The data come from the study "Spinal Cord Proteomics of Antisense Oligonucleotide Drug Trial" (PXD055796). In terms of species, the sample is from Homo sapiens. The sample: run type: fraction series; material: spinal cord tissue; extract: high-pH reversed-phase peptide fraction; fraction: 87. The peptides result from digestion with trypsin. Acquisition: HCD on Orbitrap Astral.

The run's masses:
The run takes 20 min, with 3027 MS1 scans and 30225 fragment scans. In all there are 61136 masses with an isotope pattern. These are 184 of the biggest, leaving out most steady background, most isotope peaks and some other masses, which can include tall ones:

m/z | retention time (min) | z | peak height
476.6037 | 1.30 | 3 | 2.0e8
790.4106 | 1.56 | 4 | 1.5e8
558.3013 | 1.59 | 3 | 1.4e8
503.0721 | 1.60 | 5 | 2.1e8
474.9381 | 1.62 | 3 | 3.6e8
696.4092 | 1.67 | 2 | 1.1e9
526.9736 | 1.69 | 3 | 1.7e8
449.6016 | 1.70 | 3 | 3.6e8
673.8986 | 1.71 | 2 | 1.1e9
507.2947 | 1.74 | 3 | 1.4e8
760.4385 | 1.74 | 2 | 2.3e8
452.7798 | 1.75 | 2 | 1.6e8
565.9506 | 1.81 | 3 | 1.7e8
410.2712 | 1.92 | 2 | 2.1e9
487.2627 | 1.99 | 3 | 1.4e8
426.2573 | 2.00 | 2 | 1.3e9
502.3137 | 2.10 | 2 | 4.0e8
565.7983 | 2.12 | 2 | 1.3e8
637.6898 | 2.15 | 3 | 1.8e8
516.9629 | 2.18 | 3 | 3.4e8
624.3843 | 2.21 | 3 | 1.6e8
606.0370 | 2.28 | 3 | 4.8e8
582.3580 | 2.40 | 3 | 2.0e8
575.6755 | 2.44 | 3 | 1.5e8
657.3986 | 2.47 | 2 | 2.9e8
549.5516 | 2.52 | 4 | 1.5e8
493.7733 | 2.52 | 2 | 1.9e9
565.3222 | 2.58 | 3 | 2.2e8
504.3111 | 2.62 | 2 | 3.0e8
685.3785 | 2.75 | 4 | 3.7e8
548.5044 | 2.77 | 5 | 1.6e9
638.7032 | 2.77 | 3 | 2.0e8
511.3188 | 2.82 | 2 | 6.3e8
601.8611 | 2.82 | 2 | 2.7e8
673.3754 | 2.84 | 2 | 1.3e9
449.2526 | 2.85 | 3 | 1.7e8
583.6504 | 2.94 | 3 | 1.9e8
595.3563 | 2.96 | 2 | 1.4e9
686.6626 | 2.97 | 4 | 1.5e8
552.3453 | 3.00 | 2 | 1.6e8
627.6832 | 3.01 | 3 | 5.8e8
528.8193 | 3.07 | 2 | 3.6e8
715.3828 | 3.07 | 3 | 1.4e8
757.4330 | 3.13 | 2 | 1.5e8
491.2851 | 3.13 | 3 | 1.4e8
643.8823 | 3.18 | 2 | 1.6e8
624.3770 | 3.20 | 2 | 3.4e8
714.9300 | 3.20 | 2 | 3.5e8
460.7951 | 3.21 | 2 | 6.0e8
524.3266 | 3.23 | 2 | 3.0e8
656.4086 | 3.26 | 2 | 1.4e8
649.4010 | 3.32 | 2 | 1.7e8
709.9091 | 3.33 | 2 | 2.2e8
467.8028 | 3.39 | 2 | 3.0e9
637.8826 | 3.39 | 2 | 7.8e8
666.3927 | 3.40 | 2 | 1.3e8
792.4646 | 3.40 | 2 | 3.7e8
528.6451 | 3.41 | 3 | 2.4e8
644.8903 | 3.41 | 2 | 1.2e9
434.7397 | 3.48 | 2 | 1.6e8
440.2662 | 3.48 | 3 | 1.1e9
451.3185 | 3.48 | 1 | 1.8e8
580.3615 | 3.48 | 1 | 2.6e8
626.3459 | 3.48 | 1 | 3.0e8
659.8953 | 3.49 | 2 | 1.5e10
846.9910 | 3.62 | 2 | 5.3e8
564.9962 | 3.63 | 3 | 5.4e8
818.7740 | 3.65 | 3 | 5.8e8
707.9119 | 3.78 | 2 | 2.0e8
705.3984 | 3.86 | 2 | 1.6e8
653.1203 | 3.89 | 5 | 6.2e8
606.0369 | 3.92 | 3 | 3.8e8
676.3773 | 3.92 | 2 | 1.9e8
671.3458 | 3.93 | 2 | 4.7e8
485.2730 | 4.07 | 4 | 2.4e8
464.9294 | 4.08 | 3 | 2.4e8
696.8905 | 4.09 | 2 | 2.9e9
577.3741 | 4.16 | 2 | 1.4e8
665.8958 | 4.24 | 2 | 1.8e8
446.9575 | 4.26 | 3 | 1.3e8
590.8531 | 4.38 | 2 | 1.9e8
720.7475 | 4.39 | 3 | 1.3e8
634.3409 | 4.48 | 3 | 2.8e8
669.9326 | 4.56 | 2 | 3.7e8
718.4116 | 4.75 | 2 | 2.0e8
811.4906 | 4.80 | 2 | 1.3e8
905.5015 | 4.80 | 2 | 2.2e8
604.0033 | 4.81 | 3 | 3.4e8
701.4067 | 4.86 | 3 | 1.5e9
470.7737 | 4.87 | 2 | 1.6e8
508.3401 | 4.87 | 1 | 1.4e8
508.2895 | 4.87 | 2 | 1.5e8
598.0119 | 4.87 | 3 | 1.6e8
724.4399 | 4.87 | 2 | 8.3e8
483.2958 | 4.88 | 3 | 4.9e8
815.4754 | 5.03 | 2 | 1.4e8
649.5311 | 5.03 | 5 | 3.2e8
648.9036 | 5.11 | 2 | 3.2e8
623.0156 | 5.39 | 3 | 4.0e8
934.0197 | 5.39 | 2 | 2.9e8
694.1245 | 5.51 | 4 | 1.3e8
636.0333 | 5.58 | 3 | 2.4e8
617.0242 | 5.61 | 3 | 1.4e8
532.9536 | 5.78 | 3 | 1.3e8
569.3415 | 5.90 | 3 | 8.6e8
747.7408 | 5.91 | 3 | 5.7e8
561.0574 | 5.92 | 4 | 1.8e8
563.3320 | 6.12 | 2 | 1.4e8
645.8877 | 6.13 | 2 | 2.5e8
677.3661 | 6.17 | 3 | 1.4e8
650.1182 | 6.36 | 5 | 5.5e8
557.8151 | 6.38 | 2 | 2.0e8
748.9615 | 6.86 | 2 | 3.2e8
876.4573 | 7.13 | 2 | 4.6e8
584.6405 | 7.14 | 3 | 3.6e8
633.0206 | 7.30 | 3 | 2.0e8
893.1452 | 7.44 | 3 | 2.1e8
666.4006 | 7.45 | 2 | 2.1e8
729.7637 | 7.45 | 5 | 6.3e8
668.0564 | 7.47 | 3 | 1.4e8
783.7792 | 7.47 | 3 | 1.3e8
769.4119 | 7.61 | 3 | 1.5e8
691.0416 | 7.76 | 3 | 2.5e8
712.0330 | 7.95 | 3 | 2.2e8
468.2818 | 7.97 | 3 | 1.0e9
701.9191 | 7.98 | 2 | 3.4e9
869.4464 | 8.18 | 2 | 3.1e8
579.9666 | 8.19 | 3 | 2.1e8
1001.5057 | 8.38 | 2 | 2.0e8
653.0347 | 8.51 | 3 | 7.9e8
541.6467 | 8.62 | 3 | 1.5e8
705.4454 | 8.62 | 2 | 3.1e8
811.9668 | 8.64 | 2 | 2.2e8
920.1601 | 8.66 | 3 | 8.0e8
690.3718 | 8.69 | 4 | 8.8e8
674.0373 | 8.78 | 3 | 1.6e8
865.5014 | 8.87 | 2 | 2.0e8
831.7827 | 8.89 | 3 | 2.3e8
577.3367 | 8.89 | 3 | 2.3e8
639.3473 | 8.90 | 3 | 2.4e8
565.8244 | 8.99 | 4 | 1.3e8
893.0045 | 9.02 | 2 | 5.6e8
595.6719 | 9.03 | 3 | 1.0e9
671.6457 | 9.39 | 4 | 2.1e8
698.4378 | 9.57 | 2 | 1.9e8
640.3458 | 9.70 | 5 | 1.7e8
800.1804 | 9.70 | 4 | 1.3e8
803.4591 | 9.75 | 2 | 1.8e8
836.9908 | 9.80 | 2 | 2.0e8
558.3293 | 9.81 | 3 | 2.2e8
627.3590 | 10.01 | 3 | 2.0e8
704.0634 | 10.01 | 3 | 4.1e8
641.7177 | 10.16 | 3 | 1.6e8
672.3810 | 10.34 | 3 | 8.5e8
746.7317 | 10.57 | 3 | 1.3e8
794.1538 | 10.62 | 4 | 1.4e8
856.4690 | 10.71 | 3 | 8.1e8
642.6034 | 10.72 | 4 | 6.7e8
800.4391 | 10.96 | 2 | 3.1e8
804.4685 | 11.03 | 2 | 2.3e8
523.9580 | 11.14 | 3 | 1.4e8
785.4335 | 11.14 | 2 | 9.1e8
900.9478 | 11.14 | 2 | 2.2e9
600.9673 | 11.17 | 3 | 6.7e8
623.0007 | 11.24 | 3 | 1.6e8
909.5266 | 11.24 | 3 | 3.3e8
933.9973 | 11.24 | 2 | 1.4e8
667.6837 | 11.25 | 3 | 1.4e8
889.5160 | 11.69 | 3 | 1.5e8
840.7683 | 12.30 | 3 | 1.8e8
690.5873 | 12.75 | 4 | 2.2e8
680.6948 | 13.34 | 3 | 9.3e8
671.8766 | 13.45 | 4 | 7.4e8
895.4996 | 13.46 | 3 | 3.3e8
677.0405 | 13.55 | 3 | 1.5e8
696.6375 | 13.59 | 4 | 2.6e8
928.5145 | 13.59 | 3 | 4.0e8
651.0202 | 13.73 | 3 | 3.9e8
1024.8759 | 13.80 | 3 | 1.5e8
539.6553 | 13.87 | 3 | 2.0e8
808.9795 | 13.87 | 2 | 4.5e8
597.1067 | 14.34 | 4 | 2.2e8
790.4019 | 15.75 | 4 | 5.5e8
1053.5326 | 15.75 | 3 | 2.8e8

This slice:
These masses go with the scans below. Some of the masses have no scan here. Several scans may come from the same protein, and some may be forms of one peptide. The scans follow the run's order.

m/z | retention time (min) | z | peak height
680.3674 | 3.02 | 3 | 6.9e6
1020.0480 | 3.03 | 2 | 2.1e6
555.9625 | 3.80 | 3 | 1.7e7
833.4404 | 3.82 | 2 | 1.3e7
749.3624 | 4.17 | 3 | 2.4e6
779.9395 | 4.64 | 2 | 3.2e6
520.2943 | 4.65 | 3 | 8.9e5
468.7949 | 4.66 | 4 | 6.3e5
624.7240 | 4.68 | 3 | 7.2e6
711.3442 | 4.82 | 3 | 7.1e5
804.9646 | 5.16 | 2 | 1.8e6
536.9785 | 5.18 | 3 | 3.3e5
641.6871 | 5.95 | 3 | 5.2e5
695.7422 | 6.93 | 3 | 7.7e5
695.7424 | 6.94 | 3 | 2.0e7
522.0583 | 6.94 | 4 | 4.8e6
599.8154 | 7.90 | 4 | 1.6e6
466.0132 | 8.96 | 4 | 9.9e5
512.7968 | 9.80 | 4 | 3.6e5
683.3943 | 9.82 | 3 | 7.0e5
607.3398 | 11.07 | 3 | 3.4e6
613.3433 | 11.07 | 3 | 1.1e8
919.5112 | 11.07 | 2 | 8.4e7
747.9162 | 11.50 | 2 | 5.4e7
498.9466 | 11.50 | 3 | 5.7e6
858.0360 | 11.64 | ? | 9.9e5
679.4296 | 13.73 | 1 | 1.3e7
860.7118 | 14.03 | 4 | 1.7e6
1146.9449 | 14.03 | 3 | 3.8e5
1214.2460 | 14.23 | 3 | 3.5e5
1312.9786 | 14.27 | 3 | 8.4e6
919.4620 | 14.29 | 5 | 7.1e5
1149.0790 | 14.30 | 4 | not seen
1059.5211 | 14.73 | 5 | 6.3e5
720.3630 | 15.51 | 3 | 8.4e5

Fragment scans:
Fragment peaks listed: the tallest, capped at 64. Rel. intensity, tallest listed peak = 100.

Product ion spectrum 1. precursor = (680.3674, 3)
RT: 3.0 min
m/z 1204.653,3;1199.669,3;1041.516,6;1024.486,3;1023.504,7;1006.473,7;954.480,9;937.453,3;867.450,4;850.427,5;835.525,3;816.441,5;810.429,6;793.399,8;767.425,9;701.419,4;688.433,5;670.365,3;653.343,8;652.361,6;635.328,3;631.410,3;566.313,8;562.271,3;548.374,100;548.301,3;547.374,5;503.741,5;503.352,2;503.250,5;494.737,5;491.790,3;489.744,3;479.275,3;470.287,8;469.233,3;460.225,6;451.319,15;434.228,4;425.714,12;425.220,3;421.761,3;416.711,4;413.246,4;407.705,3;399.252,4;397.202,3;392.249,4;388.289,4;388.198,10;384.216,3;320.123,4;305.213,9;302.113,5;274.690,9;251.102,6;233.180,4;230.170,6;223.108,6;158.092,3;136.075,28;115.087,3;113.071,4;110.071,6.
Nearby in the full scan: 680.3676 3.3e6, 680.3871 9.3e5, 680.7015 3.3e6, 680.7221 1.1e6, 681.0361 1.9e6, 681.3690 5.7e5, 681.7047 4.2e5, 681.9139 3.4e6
Peptide call: (tmtpro)-SSSSR(cit)GSSYSSIPK(tmtpro) - 90%
Protein: Filamin-C (FLNC, Q14315)
Identified fragments:
ion	m/z
imm(Y)	136.075
int. SY-CO	223.108
int. SY	251.102
y2++	274.690
intact tag	305.213
b1	392.249
b5-NH3++	397.202
b6-H2O++	425.220
b6-NH3++	425.714
b6++	434.228
y1	451.319
b7-NH3++	469.233
b2	479.275
b3-H2O	548.301
y2	548.374
b3	566.313
b4-H2O	635.328
b4	653.343
b5-NH3	793.399
b5	810.429
y5	835.525
b6-NH3	850.427
b6	867.450
b7-NH3	937.453
b7	954.480
b8-H2O	1023.504
b8-NH3	1024.486
b8	1041.516

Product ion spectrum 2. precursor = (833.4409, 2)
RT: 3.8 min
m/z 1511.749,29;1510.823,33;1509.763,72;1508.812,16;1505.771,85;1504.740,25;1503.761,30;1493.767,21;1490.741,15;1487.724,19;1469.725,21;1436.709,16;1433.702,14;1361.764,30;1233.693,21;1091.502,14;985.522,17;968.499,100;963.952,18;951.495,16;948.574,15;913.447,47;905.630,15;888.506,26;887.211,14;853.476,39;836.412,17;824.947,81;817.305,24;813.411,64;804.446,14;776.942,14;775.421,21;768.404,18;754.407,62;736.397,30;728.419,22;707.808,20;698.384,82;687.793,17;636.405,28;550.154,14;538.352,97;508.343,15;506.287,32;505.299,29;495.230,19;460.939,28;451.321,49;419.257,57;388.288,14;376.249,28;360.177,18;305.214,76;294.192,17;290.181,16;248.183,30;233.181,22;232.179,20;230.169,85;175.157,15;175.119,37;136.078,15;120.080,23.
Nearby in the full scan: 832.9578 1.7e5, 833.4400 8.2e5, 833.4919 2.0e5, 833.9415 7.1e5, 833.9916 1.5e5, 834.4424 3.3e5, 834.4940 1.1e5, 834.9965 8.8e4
Peptide call: (tmtpro)-NSFTVDC(cam)SK(tmtpro) - 99%
Protein: Filamin-C (FLNC, Q14315)
Identified fragments:
ion	m/z
imm(F)	120.080
intact tag	305.214
b1	419.257
y1	451.321
b2	506.287
y2	538.352
y3	698.384
b4-H2O	736.397
b4	754.407
y4	813.411
b5	853.476
b6	968.499

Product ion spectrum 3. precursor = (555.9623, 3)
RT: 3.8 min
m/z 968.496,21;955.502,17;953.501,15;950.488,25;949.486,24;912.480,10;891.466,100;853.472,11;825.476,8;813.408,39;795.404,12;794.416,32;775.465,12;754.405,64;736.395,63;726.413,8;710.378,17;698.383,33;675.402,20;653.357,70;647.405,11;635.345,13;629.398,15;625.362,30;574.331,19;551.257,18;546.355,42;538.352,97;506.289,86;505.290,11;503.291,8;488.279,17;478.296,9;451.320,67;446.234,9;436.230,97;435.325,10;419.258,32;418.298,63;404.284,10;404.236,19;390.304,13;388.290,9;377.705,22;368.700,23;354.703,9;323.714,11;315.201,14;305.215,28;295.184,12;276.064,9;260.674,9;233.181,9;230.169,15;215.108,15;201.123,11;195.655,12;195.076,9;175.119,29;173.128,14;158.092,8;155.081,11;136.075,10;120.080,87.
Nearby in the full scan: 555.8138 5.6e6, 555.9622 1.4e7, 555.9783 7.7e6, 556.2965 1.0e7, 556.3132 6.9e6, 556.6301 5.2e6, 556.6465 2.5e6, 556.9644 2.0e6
The same neutral mass as scan 2, at another charge and at about the same time. The peaks in common include that scan's b2, b4, b5, b6, y1, y2, y3 and y4.
Peptide call: (tmtpro)-NSFTVDC(cam)SK(tmtpro) - 99%
Protein: Filamin-C (FLNC, Q14315)
Identified fragments:
ion	m/z
imm(F)	120.080
int. TV-CO	173.128
int. TV	201.123
y2-H2O++	260.674
int. DC(cam)	276.064
intact tag	305.215
b1	419.258
y1	451.320
a2	478.296
b2-H2O	488.279
b2	506.289
y2	538.352
a3	625.362
b3-H2O	635.345
b3	653.357
y3	698.383
a4	726.413
b4-H2O	736.395
b4	754.405
y4-H2O	795.404
y4	813.408
a5	825.476
b5	853.472
y5	912.480
b6-H2O	950.488
b6	968.496
Further peaks fit a co-eluting peptide: (tmtpro)-IQTQPGYANTLR/3 at m/z 555.98, with y1 175.119, y4 503.291, b2 546.355, y5 574.331, b3 647.405, b4 775.465, y7 794.416, y8 891.466

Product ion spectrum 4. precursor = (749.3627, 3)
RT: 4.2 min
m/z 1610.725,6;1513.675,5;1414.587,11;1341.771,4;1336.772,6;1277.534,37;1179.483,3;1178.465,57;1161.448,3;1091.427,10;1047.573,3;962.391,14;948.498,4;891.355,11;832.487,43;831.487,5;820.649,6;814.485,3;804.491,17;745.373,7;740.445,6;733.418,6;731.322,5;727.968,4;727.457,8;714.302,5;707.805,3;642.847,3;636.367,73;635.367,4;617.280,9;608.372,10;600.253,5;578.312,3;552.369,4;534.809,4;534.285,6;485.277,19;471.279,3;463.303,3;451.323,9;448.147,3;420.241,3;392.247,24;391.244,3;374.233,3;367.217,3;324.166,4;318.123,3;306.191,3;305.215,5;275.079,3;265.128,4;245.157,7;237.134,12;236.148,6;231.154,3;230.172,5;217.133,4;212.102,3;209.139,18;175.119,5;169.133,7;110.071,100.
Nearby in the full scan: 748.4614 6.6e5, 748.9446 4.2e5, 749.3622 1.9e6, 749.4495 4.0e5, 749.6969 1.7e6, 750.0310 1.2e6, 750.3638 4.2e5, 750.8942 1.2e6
Peptide call: (tmtpro)-SPFPVHVSEAC(cam)NPNAC(cam)R - 99%
Protein: Filamin-C (FLNC, Q14315)
Identified fragments:
ion	m/z
imm(H)	110.071
y1	175.119
int. VH-CO	209.139
int. NP	212.102
int. VH	237.134
int. C(cam)N	275.079
intact tag	305.215
y2-NH3	318.123
int. HVS	324.166
b1	392.247
int. SEAC(cam)	448.147
b6++	485.277
b7++	534.809
y5-NH3	600.253
a3	608.372
y5	617.280
b3	636.367
b9++	642.847
y12++	707.805
y6-NH3	714.302
y6	731.322
b4	733.418
a5	804.491
b5-H2O	814.485
b5	832.487
y7	891.355
y8	962.391
y9	1091.427
y10-NH3	1161.448
y10	1178.465
y11	1277.534
y12	1414.587
y13	1513.675
y14	1610.725

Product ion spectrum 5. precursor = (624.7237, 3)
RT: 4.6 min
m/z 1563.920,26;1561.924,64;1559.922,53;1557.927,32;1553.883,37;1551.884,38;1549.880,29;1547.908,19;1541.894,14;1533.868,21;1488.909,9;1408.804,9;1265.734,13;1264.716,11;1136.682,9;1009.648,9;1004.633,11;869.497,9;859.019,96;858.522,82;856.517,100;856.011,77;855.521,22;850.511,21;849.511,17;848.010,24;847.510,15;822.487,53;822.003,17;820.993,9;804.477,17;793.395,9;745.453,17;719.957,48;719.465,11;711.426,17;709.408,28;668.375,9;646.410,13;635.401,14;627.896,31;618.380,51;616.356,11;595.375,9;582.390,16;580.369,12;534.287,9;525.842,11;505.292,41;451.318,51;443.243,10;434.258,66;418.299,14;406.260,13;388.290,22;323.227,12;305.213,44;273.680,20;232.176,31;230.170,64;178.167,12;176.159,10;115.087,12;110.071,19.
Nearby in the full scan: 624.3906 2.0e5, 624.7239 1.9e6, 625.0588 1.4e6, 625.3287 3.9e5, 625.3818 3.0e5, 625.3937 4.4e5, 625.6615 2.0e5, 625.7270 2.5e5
Peptide call: (tmtpro)-EALK(tmtpro)LEEK(tmtpro) - 99%
Protein: Complement C3 (C3, P01024)
Identified fragments:
ion	m/z
intact tag	305.213
a1	406.260
b1	434.258
y1	451.318
b2	505.292
b4++	525.842
y2	580.369
b5++	582.390
b3	618.380
y5++	627.896
y3	709.408
b7++	711.426
y7++	719.957
y4-H2O	804.477
y4	822.487

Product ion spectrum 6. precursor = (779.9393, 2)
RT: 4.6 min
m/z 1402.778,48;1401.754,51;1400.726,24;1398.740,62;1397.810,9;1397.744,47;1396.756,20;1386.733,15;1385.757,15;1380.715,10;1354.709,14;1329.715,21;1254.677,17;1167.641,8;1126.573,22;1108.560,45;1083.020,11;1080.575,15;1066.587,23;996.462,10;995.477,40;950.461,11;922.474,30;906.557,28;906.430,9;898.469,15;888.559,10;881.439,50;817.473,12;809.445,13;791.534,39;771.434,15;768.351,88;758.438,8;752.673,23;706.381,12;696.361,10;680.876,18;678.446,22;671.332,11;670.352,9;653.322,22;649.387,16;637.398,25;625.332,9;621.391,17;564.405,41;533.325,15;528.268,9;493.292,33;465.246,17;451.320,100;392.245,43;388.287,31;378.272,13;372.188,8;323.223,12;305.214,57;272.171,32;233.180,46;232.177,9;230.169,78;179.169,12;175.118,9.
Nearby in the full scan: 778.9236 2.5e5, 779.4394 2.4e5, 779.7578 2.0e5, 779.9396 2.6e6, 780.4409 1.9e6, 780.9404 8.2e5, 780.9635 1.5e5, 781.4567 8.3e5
Peptide call: (tmtpro)-STC(cam)DLNLK(tmtpro) - 99%
Protein: Filamin-C (FLNC, Q14315)
Identified fragments:
ion	m/z
intact tag	305.214
b1	392.245
y1	451.320
b2	493.292
y2	564.405
a3	625.332
b3	653.322
y3	678.446
b4	768.351
p-NH3++	771.434
y4	791.534
b5	881.439
y5	906.557
b6	995.477
y6	1066.587
b7	1108.560
y7	1167.641

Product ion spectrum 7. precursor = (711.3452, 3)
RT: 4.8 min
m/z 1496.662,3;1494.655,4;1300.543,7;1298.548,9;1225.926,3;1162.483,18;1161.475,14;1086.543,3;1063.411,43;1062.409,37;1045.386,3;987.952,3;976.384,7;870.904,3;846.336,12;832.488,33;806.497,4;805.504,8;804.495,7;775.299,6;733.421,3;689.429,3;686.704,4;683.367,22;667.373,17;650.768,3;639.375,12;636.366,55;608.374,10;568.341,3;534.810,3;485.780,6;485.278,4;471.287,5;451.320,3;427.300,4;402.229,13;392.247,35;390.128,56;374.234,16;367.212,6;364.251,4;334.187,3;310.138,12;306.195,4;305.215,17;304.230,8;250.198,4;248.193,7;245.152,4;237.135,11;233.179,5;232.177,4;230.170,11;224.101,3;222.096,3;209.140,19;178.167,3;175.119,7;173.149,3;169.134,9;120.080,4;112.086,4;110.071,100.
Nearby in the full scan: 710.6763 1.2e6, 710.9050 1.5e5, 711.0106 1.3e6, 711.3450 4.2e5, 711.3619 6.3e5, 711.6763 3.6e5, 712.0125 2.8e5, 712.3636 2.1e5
Peptide call: (tmtpro)-SPFPVHVSEACNPNACR - 40%
Protein: Filamin-C (FLNC, Q14315), if the peptide is right
Identified fragments:
ion	m/z
imm(H)	110.071
imm(R-NH3)	112.086
imm(F)	120.080
y1	175.119
intact tag	305.215
int. PVH	334.187
a1	364.251
b1	392.247
b2-H2O	471.287
b6++	485.278
b7++	534.810
a3	608.374
b3	636.366
y12++	650.768
b4	733.421
a5	804.495
b5	832.488
y16++	870.904
y12	1300.543
y14	1496.662

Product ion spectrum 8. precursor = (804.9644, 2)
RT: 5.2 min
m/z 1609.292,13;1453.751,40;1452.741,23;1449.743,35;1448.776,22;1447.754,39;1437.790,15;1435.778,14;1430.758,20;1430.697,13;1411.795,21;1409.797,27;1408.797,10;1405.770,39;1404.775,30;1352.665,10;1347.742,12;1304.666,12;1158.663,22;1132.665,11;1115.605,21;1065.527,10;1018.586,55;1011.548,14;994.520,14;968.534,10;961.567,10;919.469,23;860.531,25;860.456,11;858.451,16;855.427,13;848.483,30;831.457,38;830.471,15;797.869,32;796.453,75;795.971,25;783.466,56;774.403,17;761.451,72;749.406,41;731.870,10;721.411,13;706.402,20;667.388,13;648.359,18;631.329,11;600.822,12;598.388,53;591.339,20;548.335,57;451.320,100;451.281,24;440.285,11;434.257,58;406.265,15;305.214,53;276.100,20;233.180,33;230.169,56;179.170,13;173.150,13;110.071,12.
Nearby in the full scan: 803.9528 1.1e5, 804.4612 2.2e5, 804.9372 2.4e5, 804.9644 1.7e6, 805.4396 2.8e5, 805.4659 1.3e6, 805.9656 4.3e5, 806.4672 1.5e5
Peptide call: (tmtpro)-ER(cit)GTVYFK(tmtpro) - 90%
Protein: Peptidyl-prolyl cis-trans isomerase FKBP4 (FKBP4, Q02790)
Identified fragments:
ion	m/z
intact tag	305.214
a1	406.265
b1	434.257
y1	451.320
b2	591.339
y2	598.388
b3-NH3	631.329
b3	648.359
a4	721.411
b4	749.406
y3	761.451
p-H2O++	795.971
p-NH3++	796.453
b5-H2O	830.471
b5-NH3	831.457
b5	848.483
y4	860.531
y5	961.567
b6-NH3	994.520
b6	1011.548
y6	1018.586
y7-NH3	1158.663

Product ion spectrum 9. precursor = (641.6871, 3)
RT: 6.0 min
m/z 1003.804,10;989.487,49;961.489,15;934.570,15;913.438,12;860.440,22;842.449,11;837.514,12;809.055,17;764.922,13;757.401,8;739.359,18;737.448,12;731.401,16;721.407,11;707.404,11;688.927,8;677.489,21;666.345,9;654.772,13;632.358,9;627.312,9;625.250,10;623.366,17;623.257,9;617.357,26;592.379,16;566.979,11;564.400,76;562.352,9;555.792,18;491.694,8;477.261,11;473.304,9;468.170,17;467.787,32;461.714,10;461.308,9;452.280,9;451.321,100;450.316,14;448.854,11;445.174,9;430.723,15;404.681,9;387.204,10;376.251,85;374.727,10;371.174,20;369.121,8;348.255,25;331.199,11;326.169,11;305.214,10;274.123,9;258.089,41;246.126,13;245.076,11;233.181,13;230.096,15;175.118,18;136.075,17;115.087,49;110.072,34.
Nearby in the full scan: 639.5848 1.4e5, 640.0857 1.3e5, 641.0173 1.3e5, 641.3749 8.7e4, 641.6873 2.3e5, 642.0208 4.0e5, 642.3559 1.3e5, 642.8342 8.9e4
Peptide call: (tmtpro)-APSGNEEPC(cam)LLK(tmtpro) - 99%
Protein: Filamin-C (FLNC, Q14315)
Identified fragments:
ion	m/z
int. PC(cam)-CO	230.096
int. C(cam)L-CO	246.126
int. PC(cam)	258.089
int. C(cam)L	274.123
intact tag	305.214
a1	348.255
int. PC(cam)L	371.174
b1	376.251
int. C(cam)LL	387.204
y1	451.321
y5++	467.787
b2	473.304
y2	564.400
b4	617.357
y3	677.489
b5	731.401
y4	837.514
b6	860.440
y5	934.570
a7	961.489
b7	989.487

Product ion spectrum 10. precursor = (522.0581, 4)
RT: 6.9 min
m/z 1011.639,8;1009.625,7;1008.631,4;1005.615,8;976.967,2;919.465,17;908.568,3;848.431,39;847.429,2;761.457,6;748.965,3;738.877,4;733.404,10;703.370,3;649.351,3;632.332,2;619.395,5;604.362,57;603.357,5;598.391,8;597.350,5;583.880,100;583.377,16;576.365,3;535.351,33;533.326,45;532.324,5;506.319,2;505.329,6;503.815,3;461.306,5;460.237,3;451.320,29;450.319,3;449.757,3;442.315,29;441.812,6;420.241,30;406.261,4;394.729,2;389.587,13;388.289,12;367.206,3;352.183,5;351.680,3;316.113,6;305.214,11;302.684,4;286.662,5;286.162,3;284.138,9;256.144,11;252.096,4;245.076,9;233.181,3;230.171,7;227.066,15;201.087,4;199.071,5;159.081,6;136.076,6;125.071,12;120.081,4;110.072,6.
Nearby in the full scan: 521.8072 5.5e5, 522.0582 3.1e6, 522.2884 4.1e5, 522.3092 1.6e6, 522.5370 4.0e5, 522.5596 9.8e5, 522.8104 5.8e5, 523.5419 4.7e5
Peptide call: (tmtpro)-DLAEDAPWK(tmtpro)K(tmtpro) - 99%
Protein: Filamin-C (FLNC, Q14315) (or a close relative)
Identified fragments:
ion	m/z
int. AE	201.087
int. ED-H2O	227.066
int. ED	245.076
int. PW-CO	256.144
int. PW	284.138
intact tag	305.214
int. AED	316.113
y4+++	389.587
b1	420.241
y2++	442.315
y1	451.320
a2	505.329
b2	533.326
y3++	535.351
a3	576.365
y4++	583.880
b3	604.362
y5++	619.395
b4	733.404
b5	848.431
b6	919.465

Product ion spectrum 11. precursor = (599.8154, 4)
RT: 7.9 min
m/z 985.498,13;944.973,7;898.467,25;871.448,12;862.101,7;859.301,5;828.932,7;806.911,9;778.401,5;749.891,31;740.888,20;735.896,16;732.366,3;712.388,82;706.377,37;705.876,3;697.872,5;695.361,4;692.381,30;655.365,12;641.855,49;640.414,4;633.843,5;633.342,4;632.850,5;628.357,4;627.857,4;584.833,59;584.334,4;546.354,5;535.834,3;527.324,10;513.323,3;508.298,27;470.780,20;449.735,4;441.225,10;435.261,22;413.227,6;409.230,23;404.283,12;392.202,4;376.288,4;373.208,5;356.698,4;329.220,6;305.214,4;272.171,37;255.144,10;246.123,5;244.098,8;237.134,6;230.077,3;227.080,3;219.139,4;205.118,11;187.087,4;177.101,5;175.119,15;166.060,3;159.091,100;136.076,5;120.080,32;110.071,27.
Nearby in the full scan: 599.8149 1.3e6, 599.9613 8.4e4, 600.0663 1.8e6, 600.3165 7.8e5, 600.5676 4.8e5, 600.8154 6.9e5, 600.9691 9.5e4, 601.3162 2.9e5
Peptide call: (tmtpro)-VPRPDALDNESWGFVHPR - 99%
Protein: Reticulophagy regulator 3 (RETREG3, Q86VR2)
Identified fragments:
ion	m/z
imm(H)	110.071
imm(F)	120.080
imm(W)	159.091
y1	175.119
y3++	205.118
int. DN	230.077
int. VH	237.134
y2-NH3	255.144
y2	272.171
intact tag	305.214
b3++	329.220
y6++	356.698
a1	376.288
y3-NH3	392.202
b1	404.283
y3	409.230
b5++	435.261
y7-NH3++	441.225
y7++	449.735
b6++	470.780
y4	508.298
b7++	527.324
b8++	584.833
b9-H2O++	632.850
b9-NH3++	633.342
b9-NH3++ M+1	633.843
b3-NH3	640.414
b9++	641.855
y5	655.365
y6-NH3	695.361
b10-NH3++	697.872
b10++	706.377
y6	712.388
b11-H2O++	740.888
b11++	749.891
b13++	871.448
y7	898.467
b14++	944.973
y8	985.498

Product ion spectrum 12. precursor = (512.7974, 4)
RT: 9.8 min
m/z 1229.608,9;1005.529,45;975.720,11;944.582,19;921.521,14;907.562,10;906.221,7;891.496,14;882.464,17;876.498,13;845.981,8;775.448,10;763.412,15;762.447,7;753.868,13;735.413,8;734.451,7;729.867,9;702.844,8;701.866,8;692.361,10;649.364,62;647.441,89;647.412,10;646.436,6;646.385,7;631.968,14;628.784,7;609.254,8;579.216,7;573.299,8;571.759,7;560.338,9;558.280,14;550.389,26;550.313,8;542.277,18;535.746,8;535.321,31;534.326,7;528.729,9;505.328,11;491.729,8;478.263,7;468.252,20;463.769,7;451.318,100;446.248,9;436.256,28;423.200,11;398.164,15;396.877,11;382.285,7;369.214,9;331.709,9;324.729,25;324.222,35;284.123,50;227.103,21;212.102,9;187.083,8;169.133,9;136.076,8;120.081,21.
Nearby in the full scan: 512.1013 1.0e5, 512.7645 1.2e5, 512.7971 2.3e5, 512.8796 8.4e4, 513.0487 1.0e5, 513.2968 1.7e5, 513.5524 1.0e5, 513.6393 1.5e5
Peptide call: (tmtpro)-MVNIENPEGIPVK(tmtpro) - 99%
Protein: Complement C3 (C3, P01024)
Identified fragments:
ion	m/z
int. NP	212.102
int. PE	227.103
int. PEG	284.123
y3++	324.222
int. NPEG	398.164
b1	436.256
y1	451.318
b2	535.321
y2	550.389
y3	647.441
b3	649.364
a4	734.451
b4	762.447
b5	891.496
b6	1005.529

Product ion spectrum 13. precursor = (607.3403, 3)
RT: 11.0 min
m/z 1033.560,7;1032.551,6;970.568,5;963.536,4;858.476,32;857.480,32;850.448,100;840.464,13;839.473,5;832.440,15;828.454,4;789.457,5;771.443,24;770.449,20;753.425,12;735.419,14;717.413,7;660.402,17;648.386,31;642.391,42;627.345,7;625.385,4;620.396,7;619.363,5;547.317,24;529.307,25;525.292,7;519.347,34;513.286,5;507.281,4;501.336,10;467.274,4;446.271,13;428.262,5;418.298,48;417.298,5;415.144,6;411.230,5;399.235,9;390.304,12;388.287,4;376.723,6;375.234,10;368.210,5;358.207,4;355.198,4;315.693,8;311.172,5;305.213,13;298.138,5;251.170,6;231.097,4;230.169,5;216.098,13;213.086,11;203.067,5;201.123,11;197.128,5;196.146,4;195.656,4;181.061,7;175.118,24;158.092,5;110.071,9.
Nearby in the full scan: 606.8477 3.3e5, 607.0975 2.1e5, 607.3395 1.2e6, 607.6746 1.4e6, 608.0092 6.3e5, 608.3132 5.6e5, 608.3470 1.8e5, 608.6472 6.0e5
Peptide call: (tmtpro)-ITESDLSQLT(-h2o)ASIR - 75% / (tmtpro)-ITESDLS(-h2o)QLTASIR - 10%
Protein: Filamin-C (FLNC, Q14315)
Identified fragments for the leading candidate:
ion	m/z
y1-NH3	158.092
y1	175.118
int. LT(-h2o)	197.128
int. LS	201.123
int. SD	203.067
int. TE-H2O	213.086
int. SQ	216.098
int. TE	231.097
intact tag	305.213
int. LT(-h2o)AS	355.198
y3-NH3	358.207
y3	375.234
y7-H2O++	376.723
a1	390.304
b1	418.298
y4-H2O	428.262
y4	446.271
b2-H2O	501.336
b2	519.347
y5	529.307
a3	620.396
y6	642.391
b3	648.386
b4-H2O	717.413
b4	735.419
y7-NH3	753.425
y7	770.449
b5-H2O	832.440
y8-H2O	839.473
y8-NH3	840.464
b5	850.448
y8	857.480
y8 M+1	858.476
b6	963.536
y9	970.568
b7-H2O	1032.551
b7-H2O M+1	1033.560

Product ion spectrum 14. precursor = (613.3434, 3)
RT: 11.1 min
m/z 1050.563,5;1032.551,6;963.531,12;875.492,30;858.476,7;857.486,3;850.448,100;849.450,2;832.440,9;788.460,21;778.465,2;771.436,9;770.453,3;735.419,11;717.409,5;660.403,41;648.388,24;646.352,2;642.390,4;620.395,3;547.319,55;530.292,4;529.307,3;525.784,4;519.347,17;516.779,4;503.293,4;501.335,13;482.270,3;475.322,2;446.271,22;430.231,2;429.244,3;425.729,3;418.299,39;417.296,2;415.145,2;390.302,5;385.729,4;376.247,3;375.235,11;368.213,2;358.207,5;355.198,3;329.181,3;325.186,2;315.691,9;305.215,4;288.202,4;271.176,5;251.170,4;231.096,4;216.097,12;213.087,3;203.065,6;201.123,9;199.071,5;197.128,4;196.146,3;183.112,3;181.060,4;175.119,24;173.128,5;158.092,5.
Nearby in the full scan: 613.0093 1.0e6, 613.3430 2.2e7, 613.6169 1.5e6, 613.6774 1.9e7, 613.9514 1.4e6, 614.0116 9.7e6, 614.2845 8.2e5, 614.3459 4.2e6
Peptide call: (tmtpro)-ITESDLSQLTASIR - 99%
Protein: Filamin-C (FLNC, Q14315)
Identified fragments:
ion	m/z
y1-NH3	158.092
int. LS-CO	173.128
y1	175.119
int. LS-H2O	183.112
int. LS	201.123
int. SD	203.065
int. TE-H2O	213.087
int. SQ	216.097
int. TE	231.096
y2-NH3	271.176
y2	288.202
intact tag	305.215
int. LSQ	329.181
y3-NH3	358.207
y3	375.235
y7-H2O++	385.729
a1	390.302
b1	418.299
y4-NH3	429.244
int. SQLT	430.231
y4	446.271
b2-H2O	501.335
b2	519.347
y5-H2O	529.307
y5-NH3	530.292
y5	547.319
a3	620.395
y6-H2O	642.390
b3	648.388
y6	660.403
b4-H2O	717.409
b4	735.419
y7-H2O	770.453
y7-NH3	771.436
y7	788.460
b5-H2O	832.440
b5	850.448
y8-H2O	857.486
y8	875.492
b6	963.531
b7-H2O	1032.551
b7	1050.563

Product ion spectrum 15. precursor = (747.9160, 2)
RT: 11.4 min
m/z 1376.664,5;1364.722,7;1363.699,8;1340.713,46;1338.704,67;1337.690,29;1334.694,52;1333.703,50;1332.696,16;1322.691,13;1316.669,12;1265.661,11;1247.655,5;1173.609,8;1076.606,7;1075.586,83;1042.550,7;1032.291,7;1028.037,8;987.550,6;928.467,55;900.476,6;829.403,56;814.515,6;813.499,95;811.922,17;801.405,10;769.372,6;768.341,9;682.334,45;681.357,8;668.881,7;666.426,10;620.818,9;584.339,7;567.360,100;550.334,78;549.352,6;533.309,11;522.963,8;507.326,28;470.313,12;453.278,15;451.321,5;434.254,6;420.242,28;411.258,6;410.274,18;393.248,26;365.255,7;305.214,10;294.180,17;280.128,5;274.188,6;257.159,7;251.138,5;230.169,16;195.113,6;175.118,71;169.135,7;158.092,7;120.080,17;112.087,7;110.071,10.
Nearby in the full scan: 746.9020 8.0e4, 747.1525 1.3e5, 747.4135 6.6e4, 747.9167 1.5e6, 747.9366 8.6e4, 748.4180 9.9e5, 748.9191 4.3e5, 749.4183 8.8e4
Peptide call: (tmtpro)-DFDFVPPVVR - 99%
Protein: Complement C3 (C3, P01024)
Identified fragments:
ion	m/z
imm(R-NH3)	112.087
imm(F)	120.080
y1-NH3	158.092
y1	175.118
int. PP	195.113
y2-NH3	257.159
y2	274.188
int. VPP	294.180
intact tag	305.214
int. VPPV	393.248
b1	420.242
y4-NH3	453.278
y4	470.313
y5-NH3	550.334
y5	567.360
y6	666.426
b3	682.334
a4	801.405
y7	813.499
b4	829.403
a5	900.476
b5	928.467
y9	1075.586

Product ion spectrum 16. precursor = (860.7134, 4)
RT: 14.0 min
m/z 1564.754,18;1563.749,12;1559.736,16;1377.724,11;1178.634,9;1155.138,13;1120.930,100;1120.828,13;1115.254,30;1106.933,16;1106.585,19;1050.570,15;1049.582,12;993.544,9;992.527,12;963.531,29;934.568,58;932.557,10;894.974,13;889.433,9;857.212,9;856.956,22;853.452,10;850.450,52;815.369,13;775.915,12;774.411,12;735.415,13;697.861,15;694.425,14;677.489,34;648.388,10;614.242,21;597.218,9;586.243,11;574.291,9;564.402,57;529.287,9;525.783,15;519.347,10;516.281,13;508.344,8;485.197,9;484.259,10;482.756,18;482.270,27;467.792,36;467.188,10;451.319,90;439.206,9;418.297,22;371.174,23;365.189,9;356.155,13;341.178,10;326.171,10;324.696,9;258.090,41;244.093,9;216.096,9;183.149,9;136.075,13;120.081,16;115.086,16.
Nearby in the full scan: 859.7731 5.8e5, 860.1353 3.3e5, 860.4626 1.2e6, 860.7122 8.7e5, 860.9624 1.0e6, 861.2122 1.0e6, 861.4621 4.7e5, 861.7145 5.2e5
Peptide call: (tmtpro)-ITESDLSQLTASIRAPSGN(deam)EEPC(cam)LLK(tmtpro) selected as M+1 - 50% / (tmtpro)-ITESDLSQLTASIRAPSGNEEPC(cam)LLK(tmtpro) selected as M+2 - 40%
Protein: Filamin-C (FLNC, Q14315)
Identified fragments for the leading candidate:
ion	m/z
int. PC(cam)L	371.174
b1	418.297
y1	451.319
y5++	467.792
int. PC(cam)LL	484.259
b2	519.347
y2	564.402
b3	648.388
y3	677.489
b4	735.415
b5	850.450
y5	934.568
b6	963.531
b7	1050.570
b8	1178.634

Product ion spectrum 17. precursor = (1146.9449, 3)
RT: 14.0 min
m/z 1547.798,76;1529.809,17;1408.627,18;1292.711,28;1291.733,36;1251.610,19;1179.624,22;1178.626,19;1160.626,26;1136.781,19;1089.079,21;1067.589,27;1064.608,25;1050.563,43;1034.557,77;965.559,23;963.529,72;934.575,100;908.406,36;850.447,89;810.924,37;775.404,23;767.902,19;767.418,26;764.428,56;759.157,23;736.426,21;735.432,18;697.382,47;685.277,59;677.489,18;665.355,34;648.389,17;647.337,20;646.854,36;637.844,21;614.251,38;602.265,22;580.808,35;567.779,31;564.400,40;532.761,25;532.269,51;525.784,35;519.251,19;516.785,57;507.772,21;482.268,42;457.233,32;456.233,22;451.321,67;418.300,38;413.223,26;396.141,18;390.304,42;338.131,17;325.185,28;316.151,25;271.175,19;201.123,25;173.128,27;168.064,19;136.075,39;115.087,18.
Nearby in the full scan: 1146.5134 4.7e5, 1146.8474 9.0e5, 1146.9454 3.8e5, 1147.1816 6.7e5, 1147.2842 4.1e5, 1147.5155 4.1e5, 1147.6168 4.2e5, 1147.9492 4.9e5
Peptide call: (tmtpro)-ITESDLSQLTASIRAPSGN(deam)EEPC(cam)LLK(tmtpro) - 45% / (tmtpro)-ITESDLSQ(deam)LTASIRAPSGNEEPC(cam)LLK(tmtpro) - 35%
Protein: Filamin-C (FLNC, Q14315)
Identified fragments for the leading candidate:
ion	m/z
int. SDL	316.151
a1	390.304
b1	418.300
y1	451.321
y2	564.400
b3	648.389
y3	677.489
b4	735.432
b5	850.447
y5	934.575
b6	963.529
b7	1050.563
b8-H2O	1160.626
b8	1178.626
b20-H2O++	1179.624

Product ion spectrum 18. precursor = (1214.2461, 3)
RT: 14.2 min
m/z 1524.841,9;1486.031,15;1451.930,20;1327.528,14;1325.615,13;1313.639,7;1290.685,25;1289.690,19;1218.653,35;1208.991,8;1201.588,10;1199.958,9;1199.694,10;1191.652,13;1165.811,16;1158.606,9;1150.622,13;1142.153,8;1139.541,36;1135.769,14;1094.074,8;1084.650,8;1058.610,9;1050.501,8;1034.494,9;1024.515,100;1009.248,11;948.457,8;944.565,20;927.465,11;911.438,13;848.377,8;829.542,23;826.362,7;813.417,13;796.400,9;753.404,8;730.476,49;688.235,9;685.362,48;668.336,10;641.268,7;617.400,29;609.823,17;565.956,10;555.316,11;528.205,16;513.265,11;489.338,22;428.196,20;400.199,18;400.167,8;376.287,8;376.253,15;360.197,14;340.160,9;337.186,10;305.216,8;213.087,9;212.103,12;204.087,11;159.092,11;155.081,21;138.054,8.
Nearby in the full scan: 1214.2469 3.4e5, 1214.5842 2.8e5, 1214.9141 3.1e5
Peptide call: (tmtpro)-ALGALVDNC(cam)APGLC(cam)PDWEAWDPNQPVENAR selected as M+1 - 99%
Protein: Filamin-C (FLNC, Q14315)
Identified fragments:
ion	m/z
int. PG	155.081
imm(W)	159.092
int. PN	212.103
int. PD	213.087
intact tag	305.216
int. PNQ	340.160
y3	360.197
b1	376.253
int. PGLC(cam)	428.196
b2	489.338
int. PDWE	528.205
b4	617.400
y6-NH3	668.336
y6	685.362
b5	730.476
y7-NH3	796.400
y7	813.417
b6	829.542
y8	927.465
b7	944.565
y9	1024.515
b8	1058.610
y10	1139.541
b9	1218.653
b10	1289.690
b10 M+1	1290.685
y11	1325.615

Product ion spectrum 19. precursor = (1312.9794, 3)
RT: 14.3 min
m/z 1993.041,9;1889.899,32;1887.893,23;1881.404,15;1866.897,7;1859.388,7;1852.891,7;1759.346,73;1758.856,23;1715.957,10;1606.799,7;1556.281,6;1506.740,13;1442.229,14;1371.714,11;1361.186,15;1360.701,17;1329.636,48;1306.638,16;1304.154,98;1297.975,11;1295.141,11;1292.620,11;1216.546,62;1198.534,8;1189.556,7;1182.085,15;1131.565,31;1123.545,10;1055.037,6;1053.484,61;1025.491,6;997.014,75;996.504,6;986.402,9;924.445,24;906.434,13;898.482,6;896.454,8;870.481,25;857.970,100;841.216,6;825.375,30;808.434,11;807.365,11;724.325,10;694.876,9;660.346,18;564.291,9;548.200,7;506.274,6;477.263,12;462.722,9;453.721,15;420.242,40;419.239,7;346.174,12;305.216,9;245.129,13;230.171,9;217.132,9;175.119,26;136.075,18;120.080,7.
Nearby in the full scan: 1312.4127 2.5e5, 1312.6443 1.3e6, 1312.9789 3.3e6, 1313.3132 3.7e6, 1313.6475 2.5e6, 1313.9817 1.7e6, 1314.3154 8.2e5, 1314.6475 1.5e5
Peptide call: (tmtpro)-DGSC(cam)TVEYIPFTPGDYDVNITFGGRPIPGSPFR selected as M+1 - 99%
Protein: Filamin-C (FLNC, Q14315)
Identified fragments:
ion	m/z
imm(F)	120.080
imm(Y)	136.075
y1	175.119
y4-NH3++	245.129
intact tag	305.216
int. PFT	346.174
y3	419.239
b1	420.242
b2	477.263
y4	506.274
int. PGDYD	548.200
b3	564.291
y6	660.346
y13++	694.876
b4	724.325
b5-H2O	807.365
y15++	808.434
b5	825.375
y16++	857.970
y8	870.481
b6-H2O	906.434
b6	924.445
y18++	997.014
a7	1025.491
b7	1053.484
y21++	1131.565
y22++	1182.085
b8-H2O	1198.534
b8	1216.546
y24-H2O++	1295.141
y24++	1304.154
p-H2O+++	1306.638
b9	1329.636
y25++	1360.701
y13-NH3	1371.714
y26++	1442.229
y27++	1506.740
y28++	1556.281
y29++	1606.799
y32++	1758.856
b30++	1759.346
b32++	1881.404
y18	1993.041

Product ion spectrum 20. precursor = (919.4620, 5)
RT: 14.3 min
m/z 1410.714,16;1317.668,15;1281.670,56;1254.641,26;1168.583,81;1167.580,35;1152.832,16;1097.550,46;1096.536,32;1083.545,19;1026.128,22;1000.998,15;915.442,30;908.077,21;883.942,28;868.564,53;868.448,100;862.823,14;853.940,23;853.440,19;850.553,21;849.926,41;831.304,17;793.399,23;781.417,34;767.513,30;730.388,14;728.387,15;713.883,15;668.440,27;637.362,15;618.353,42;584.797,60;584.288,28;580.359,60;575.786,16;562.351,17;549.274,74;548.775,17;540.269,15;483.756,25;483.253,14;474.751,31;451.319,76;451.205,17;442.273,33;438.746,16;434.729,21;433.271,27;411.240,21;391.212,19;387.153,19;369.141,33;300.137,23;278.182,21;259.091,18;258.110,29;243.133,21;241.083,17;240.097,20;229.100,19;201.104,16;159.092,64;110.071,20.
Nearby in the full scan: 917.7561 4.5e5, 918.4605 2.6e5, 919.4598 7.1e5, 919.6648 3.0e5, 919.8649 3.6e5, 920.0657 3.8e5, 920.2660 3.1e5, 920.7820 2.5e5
Peptide call: (tmtpro)-HLIVTPSGC(cam)GEQN(deam)MIGMTPTVIAVHYLDETEQWEK(tmtpro) - 80% / (tmtpro)-HLIVTPSGC(cam)GEQ(deam)NMIGMTPTVIAVHYLDETEQWEK(tmtpro) - 10%
Protein: Complement C3 (C3, P01024)
Identified fragments for the leading candidate:
ion	m/z
imm(H)	110.071
imm(W)	159.092
b2++	278.182
y4-H2O++	438.746
b1	442.273
y1	451.319
y2-H2O	562.351
y2	580.359
b3	668.440
b11++	728.387
b4	767.513
b13++	849.926
b5-H2O	850.553
b5	868.564
b14++	915.442
y20-NH3++	1317.668

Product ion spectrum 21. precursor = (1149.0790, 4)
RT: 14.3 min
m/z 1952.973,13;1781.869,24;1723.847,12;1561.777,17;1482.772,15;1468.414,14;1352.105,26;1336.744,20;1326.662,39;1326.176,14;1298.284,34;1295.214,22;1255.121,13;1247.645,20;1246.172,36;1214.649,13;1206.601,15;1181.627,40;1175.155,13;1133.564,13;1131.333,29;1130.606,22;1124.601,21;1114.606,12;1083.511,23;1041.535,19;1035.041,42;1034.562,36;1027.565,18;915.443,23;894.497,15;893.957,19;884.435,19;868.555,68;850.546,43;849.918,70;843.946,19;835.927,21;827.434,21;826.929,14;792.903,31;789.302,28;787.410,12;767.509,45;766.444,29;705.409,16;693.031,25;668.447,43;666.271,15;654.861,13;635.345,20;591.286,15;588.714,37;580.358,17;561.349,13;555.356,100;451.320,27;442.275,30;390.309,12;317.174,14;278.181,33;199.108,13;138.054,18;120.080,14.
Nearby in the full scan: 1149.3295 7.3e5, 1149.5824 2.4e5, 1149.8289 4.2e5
Peptide call: (tmtpro)-HLIVTPSGC(cam)GEQ(deam)NMIGMTPTVIAVHYLDETEQWEK(tmtpro) - 65% / (tmtpro)-HLIVTPSGC(cam)GEQN(deam)MIGMTPTVIAVHYLDETEQWEK(tmtpro) - 30%
Protein: Complement C3 (C3, P01024)
Identified fragments for the leading candidate:
ion	m/z
int. TP	199.108
b2++	278.181
b1	442.275
y1	451.320
b2	555.356
y2	580.358
b9++	635.345
b10-H2O++	654.861
b3	668.447
y3	766.444
b4	767.509
b12++	792.903
b13++	849.918
b5-H2O	850.546
b5	868.555
y20+++	884.435
y4	894.497
b14++	915.443
y6	1124.601
y17++	1181.627
b20-H2O++	1206.601
y20++	1326.176
y11	1781.869

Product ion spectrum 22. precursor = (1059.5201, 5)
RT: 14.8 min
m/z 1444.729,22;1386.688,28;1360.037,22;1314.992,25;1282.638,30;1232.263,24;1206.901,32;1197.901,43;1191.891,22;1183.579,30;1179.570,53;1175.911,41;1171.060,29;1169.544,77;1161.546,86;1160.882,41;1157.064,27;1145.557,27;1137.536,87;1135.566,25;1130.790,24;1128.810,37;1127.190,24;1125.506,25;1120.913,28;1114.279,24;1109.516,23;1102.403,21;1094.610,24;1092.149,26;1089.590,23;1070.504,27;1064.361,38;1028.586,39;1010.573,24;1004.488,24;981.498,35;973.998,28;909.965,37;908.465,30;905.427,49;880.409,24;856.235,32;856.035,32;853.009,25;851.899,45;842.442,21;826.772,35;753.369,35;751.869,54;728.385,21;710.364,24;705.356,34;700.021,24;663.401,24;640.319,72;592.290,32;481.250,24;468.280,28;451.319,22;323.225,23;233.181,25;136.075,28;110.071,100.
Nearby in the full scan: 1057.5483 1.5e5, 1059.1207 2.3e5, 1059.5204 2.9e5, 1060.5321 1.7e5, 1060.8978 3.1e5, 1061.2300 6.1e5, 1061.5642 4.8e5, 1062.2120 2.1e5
Peptide call: (tmtpro)-YWPTEPGEYAVHVIC(cam)DDEDIRDSPFIAHILPAPPDC(cam)FPDK(tmtpro) selected as M+3 - 60%
Protein: Filamin-C (FLNC, Q14315), if the peptide is right
Identified fragments:
ion	m/z
imm(H)	110.071
imm(Y)	136.075
y1	451.319
b1	468.280
y8++	640.319
y3	663.401
b13-H2O++	908.465
b14++	973.998
b5	981.498
b7	1135.566
b27+++	1160.882

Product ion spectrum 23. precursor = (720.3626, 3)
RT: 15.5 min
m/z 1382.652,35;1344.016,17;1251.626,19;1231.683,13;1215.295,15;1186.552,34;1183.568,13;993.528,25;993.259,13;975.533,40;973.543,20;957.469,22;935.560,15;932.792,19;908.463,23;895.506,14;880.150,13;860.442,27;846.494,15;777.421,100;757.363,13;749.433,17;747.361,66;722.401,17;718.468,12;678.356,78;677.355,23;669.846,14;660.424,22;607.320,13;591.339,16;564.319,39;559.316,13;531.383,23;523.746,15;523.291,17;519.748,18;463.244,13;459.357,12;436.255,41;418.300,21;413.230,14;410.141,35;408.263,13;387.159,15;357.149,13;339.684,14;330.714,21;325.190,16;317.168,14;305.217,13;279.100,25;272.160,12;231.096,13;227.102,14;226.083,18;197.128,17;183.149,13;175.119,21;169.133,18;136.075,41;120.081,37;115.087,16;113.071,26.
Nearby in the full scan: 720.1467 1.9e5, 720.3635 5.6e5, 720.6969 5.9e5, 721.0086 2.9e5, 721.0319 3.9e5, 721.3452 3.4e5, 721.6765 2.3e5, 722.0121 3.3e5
Peptide call: (tmtpro)-MQNVMYDLITELNDR - 99%
Protein: Small conductance calcium-activated potassium channel protein 3 (KCNN3, Q9UGI6)
Identified fragments:
ion	m/z
imm(Y)	136.075
y1	175.119
y3-NH3	387.159
a1	408.263
int. MYD	410.141
b1	436.255
b2	564.319
b3	678.356
y6	747.361
a4	749.433
b4	777.421
y7	860.442
b5	908.463
y8	973.543
b7	1186.552
y10	1251.626
y11	1382.652

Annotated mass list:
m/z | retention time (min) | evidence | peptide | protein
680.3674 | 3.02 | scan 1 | (tmtpro)-SSSSR(cit)GSSYSSIPK(tmtpro) | FLNC
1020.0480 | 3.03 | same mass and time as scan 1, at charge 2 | (tmtpro)-SSSSR(cit)GSSYSSIPK(tmtpro) | FLNC
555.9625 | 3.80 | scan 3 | (tmtpro)-NSFTVDC(cam)SK(tmtpro) | FLNC
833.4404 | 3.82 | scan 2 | (tmtpro)-NSFTVDC(cam)SK(tmtpro) | FLNC
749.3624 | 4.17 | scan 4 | (tmtpro)-SPFPVHVSEAC(cam)NPNAC(cam)R | FLNC
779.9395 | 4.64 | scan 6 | (tmtpro)-STC(cam)DLNLK(tmtpro) | FLNC
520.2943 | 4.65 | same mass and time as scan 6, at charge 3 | (tmtpro)-STC(cam)DLNLK(tmtpro) | FLNC
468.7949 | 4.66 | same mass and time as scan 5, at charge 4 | (tmtpro)-EALK(tmtpro)LEEK(tmtpro) | C3
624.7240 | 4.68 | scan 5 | (tmtpro)-EALK(tmtpro)LEEK(tmtpro) | C3
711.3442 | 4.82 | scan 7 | (tmtpro)-SPFPVHVSEACNPNACR (only a guess) | FLNC, if the peptide is right
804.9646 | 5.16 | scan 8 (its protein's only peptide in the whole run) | (tmtpro)-ER(cit)GTVYFK(tmtpro) | FKBP4 (rests on one peptide)
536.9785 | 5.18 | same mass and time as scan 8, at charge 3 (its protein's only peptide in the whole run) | (tmtpro)-ER(cit)GTVYFK(tmtpro) | FKBP4 (rests on one peptide)
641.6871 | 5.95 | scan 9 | (tmtpro)-APSGNEEPC(cam)LLK(tmtpro) | FLNC
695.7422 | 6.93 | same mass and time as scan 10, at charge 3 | (tmtpro)-DLAEDAPWK(tmtpro)K(tmtpro) | FLNC (or a close relative)
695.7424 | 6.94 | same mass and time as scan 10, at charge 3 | (tmtpro)-DLAEDAPWK(tmtpro)K(tmtpro) | FLNC (or a close relative)
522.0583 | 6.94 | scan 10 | (tmtpro)-DLAEDAPWK(tmtpro)K(tmtpro) | FLNC (or a close relative)
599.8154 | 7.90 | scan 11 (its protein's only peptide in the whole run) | (tmtpro)-VPRPDALDNESWGFVHPR | RETREG3 (rests on one peptide)
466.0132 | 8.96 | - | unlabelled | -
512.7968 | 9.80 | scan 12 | (tmtpro)-MVNIENPEGIPVK(tmtpro) | C3
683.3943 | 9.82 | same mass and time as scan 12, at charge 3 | (tmtpro)-MVNIENPEGIPVK(tmtpro) | C3
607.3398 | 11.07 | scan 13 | (tmtpro)-ITESDLSQLT(-h2o)ASIR (site uncertain) | FLNC
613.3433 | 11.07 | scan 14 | (tmtpro)-ITESDLSQLTASIR | FLNC
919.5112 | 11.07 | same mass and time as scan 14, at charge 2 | (tmtpro)-ITESDLSQLTASIR | FLNC
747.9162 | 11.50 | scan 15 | (tmtpro)-DFDFVPPVVR | C3
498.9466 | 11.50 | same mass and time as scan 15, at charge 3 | (tmtpro)-DFDFVPPVVR | C3
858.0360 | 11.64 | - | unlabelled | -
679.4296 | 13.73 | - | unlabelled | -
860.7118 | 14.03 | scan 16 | (tmtpro)-ITESDLSQLTASIRAPSGN(deam)EEPC(cam)LLK(tmtpro) selected as M+1 (uncertain) | FLNC
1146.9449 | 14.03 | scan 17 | (tmtpro)-ITESDLSQLTASIRAPSGN(deam)EEPC(cam)LLK(tmtpro) (uncertain) | FLNC
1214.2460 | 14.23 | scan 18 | (tmtpro)-ALGALVDNC(cam)APGLC(cam)PDWEAWDPNQPVENAR selected as M+1 | FLNC
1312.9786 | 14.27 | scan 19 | (tmtpro)-DGSC(cam)TVEYIPFTPGDYDVNITFGGRPIPGSPFR selected as M+1 | FLNC
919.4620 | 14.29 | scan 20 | (tmtpro)-HLIVTPSGC(cam)GEQN(deam)MIGMTPTVIAVHYLDETEQWEK(tmtpro) (site uncertain) | C3
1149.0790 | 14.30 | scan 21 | (tmtpro)-HLIVTPSGC(cam)GEQ(deam)NMIGMTPTVIAVHYLDETEQWEK(tmtpro) (site uncertain) | C3
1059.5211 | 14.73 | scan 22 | (tmtpro)-YWPTEPGEYAVHVIC(cam)DDEDIRDSPFIAHILPAPPDC(cam)FPDK(tmtpro) selected as M+3 (uncertain) | FLNC, if the peptide is right
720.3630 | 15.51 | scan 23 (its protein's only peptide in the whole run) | (tmtpro)-MQNVMYDLITELNDR | KCNN3 (rests on one peptide)

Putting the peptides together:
- Scans 1, 2, 3, 4, 6, 9, 10, 13, 14, 16, 17, 18 and 19: 10 peptides of Filamin-C (FLNC, Q14315). These scans cover residues 27-36, 190-219, 462-478, 1402-1434, 1969-1994, 2152-2159, 2617-2630 and 2654-2662 of its 2725 residues. 1 of the peptides could also come from a close relative. Scans 7 and 22 may belong here too.
- Scans 5, 12, 15, 20 and 21: 4 peptides of Complement C3 (C3, P01024). These scans cover residues 164-176, 1002-1036, 1245-1254 and 1592-1599 of its 1663 residues.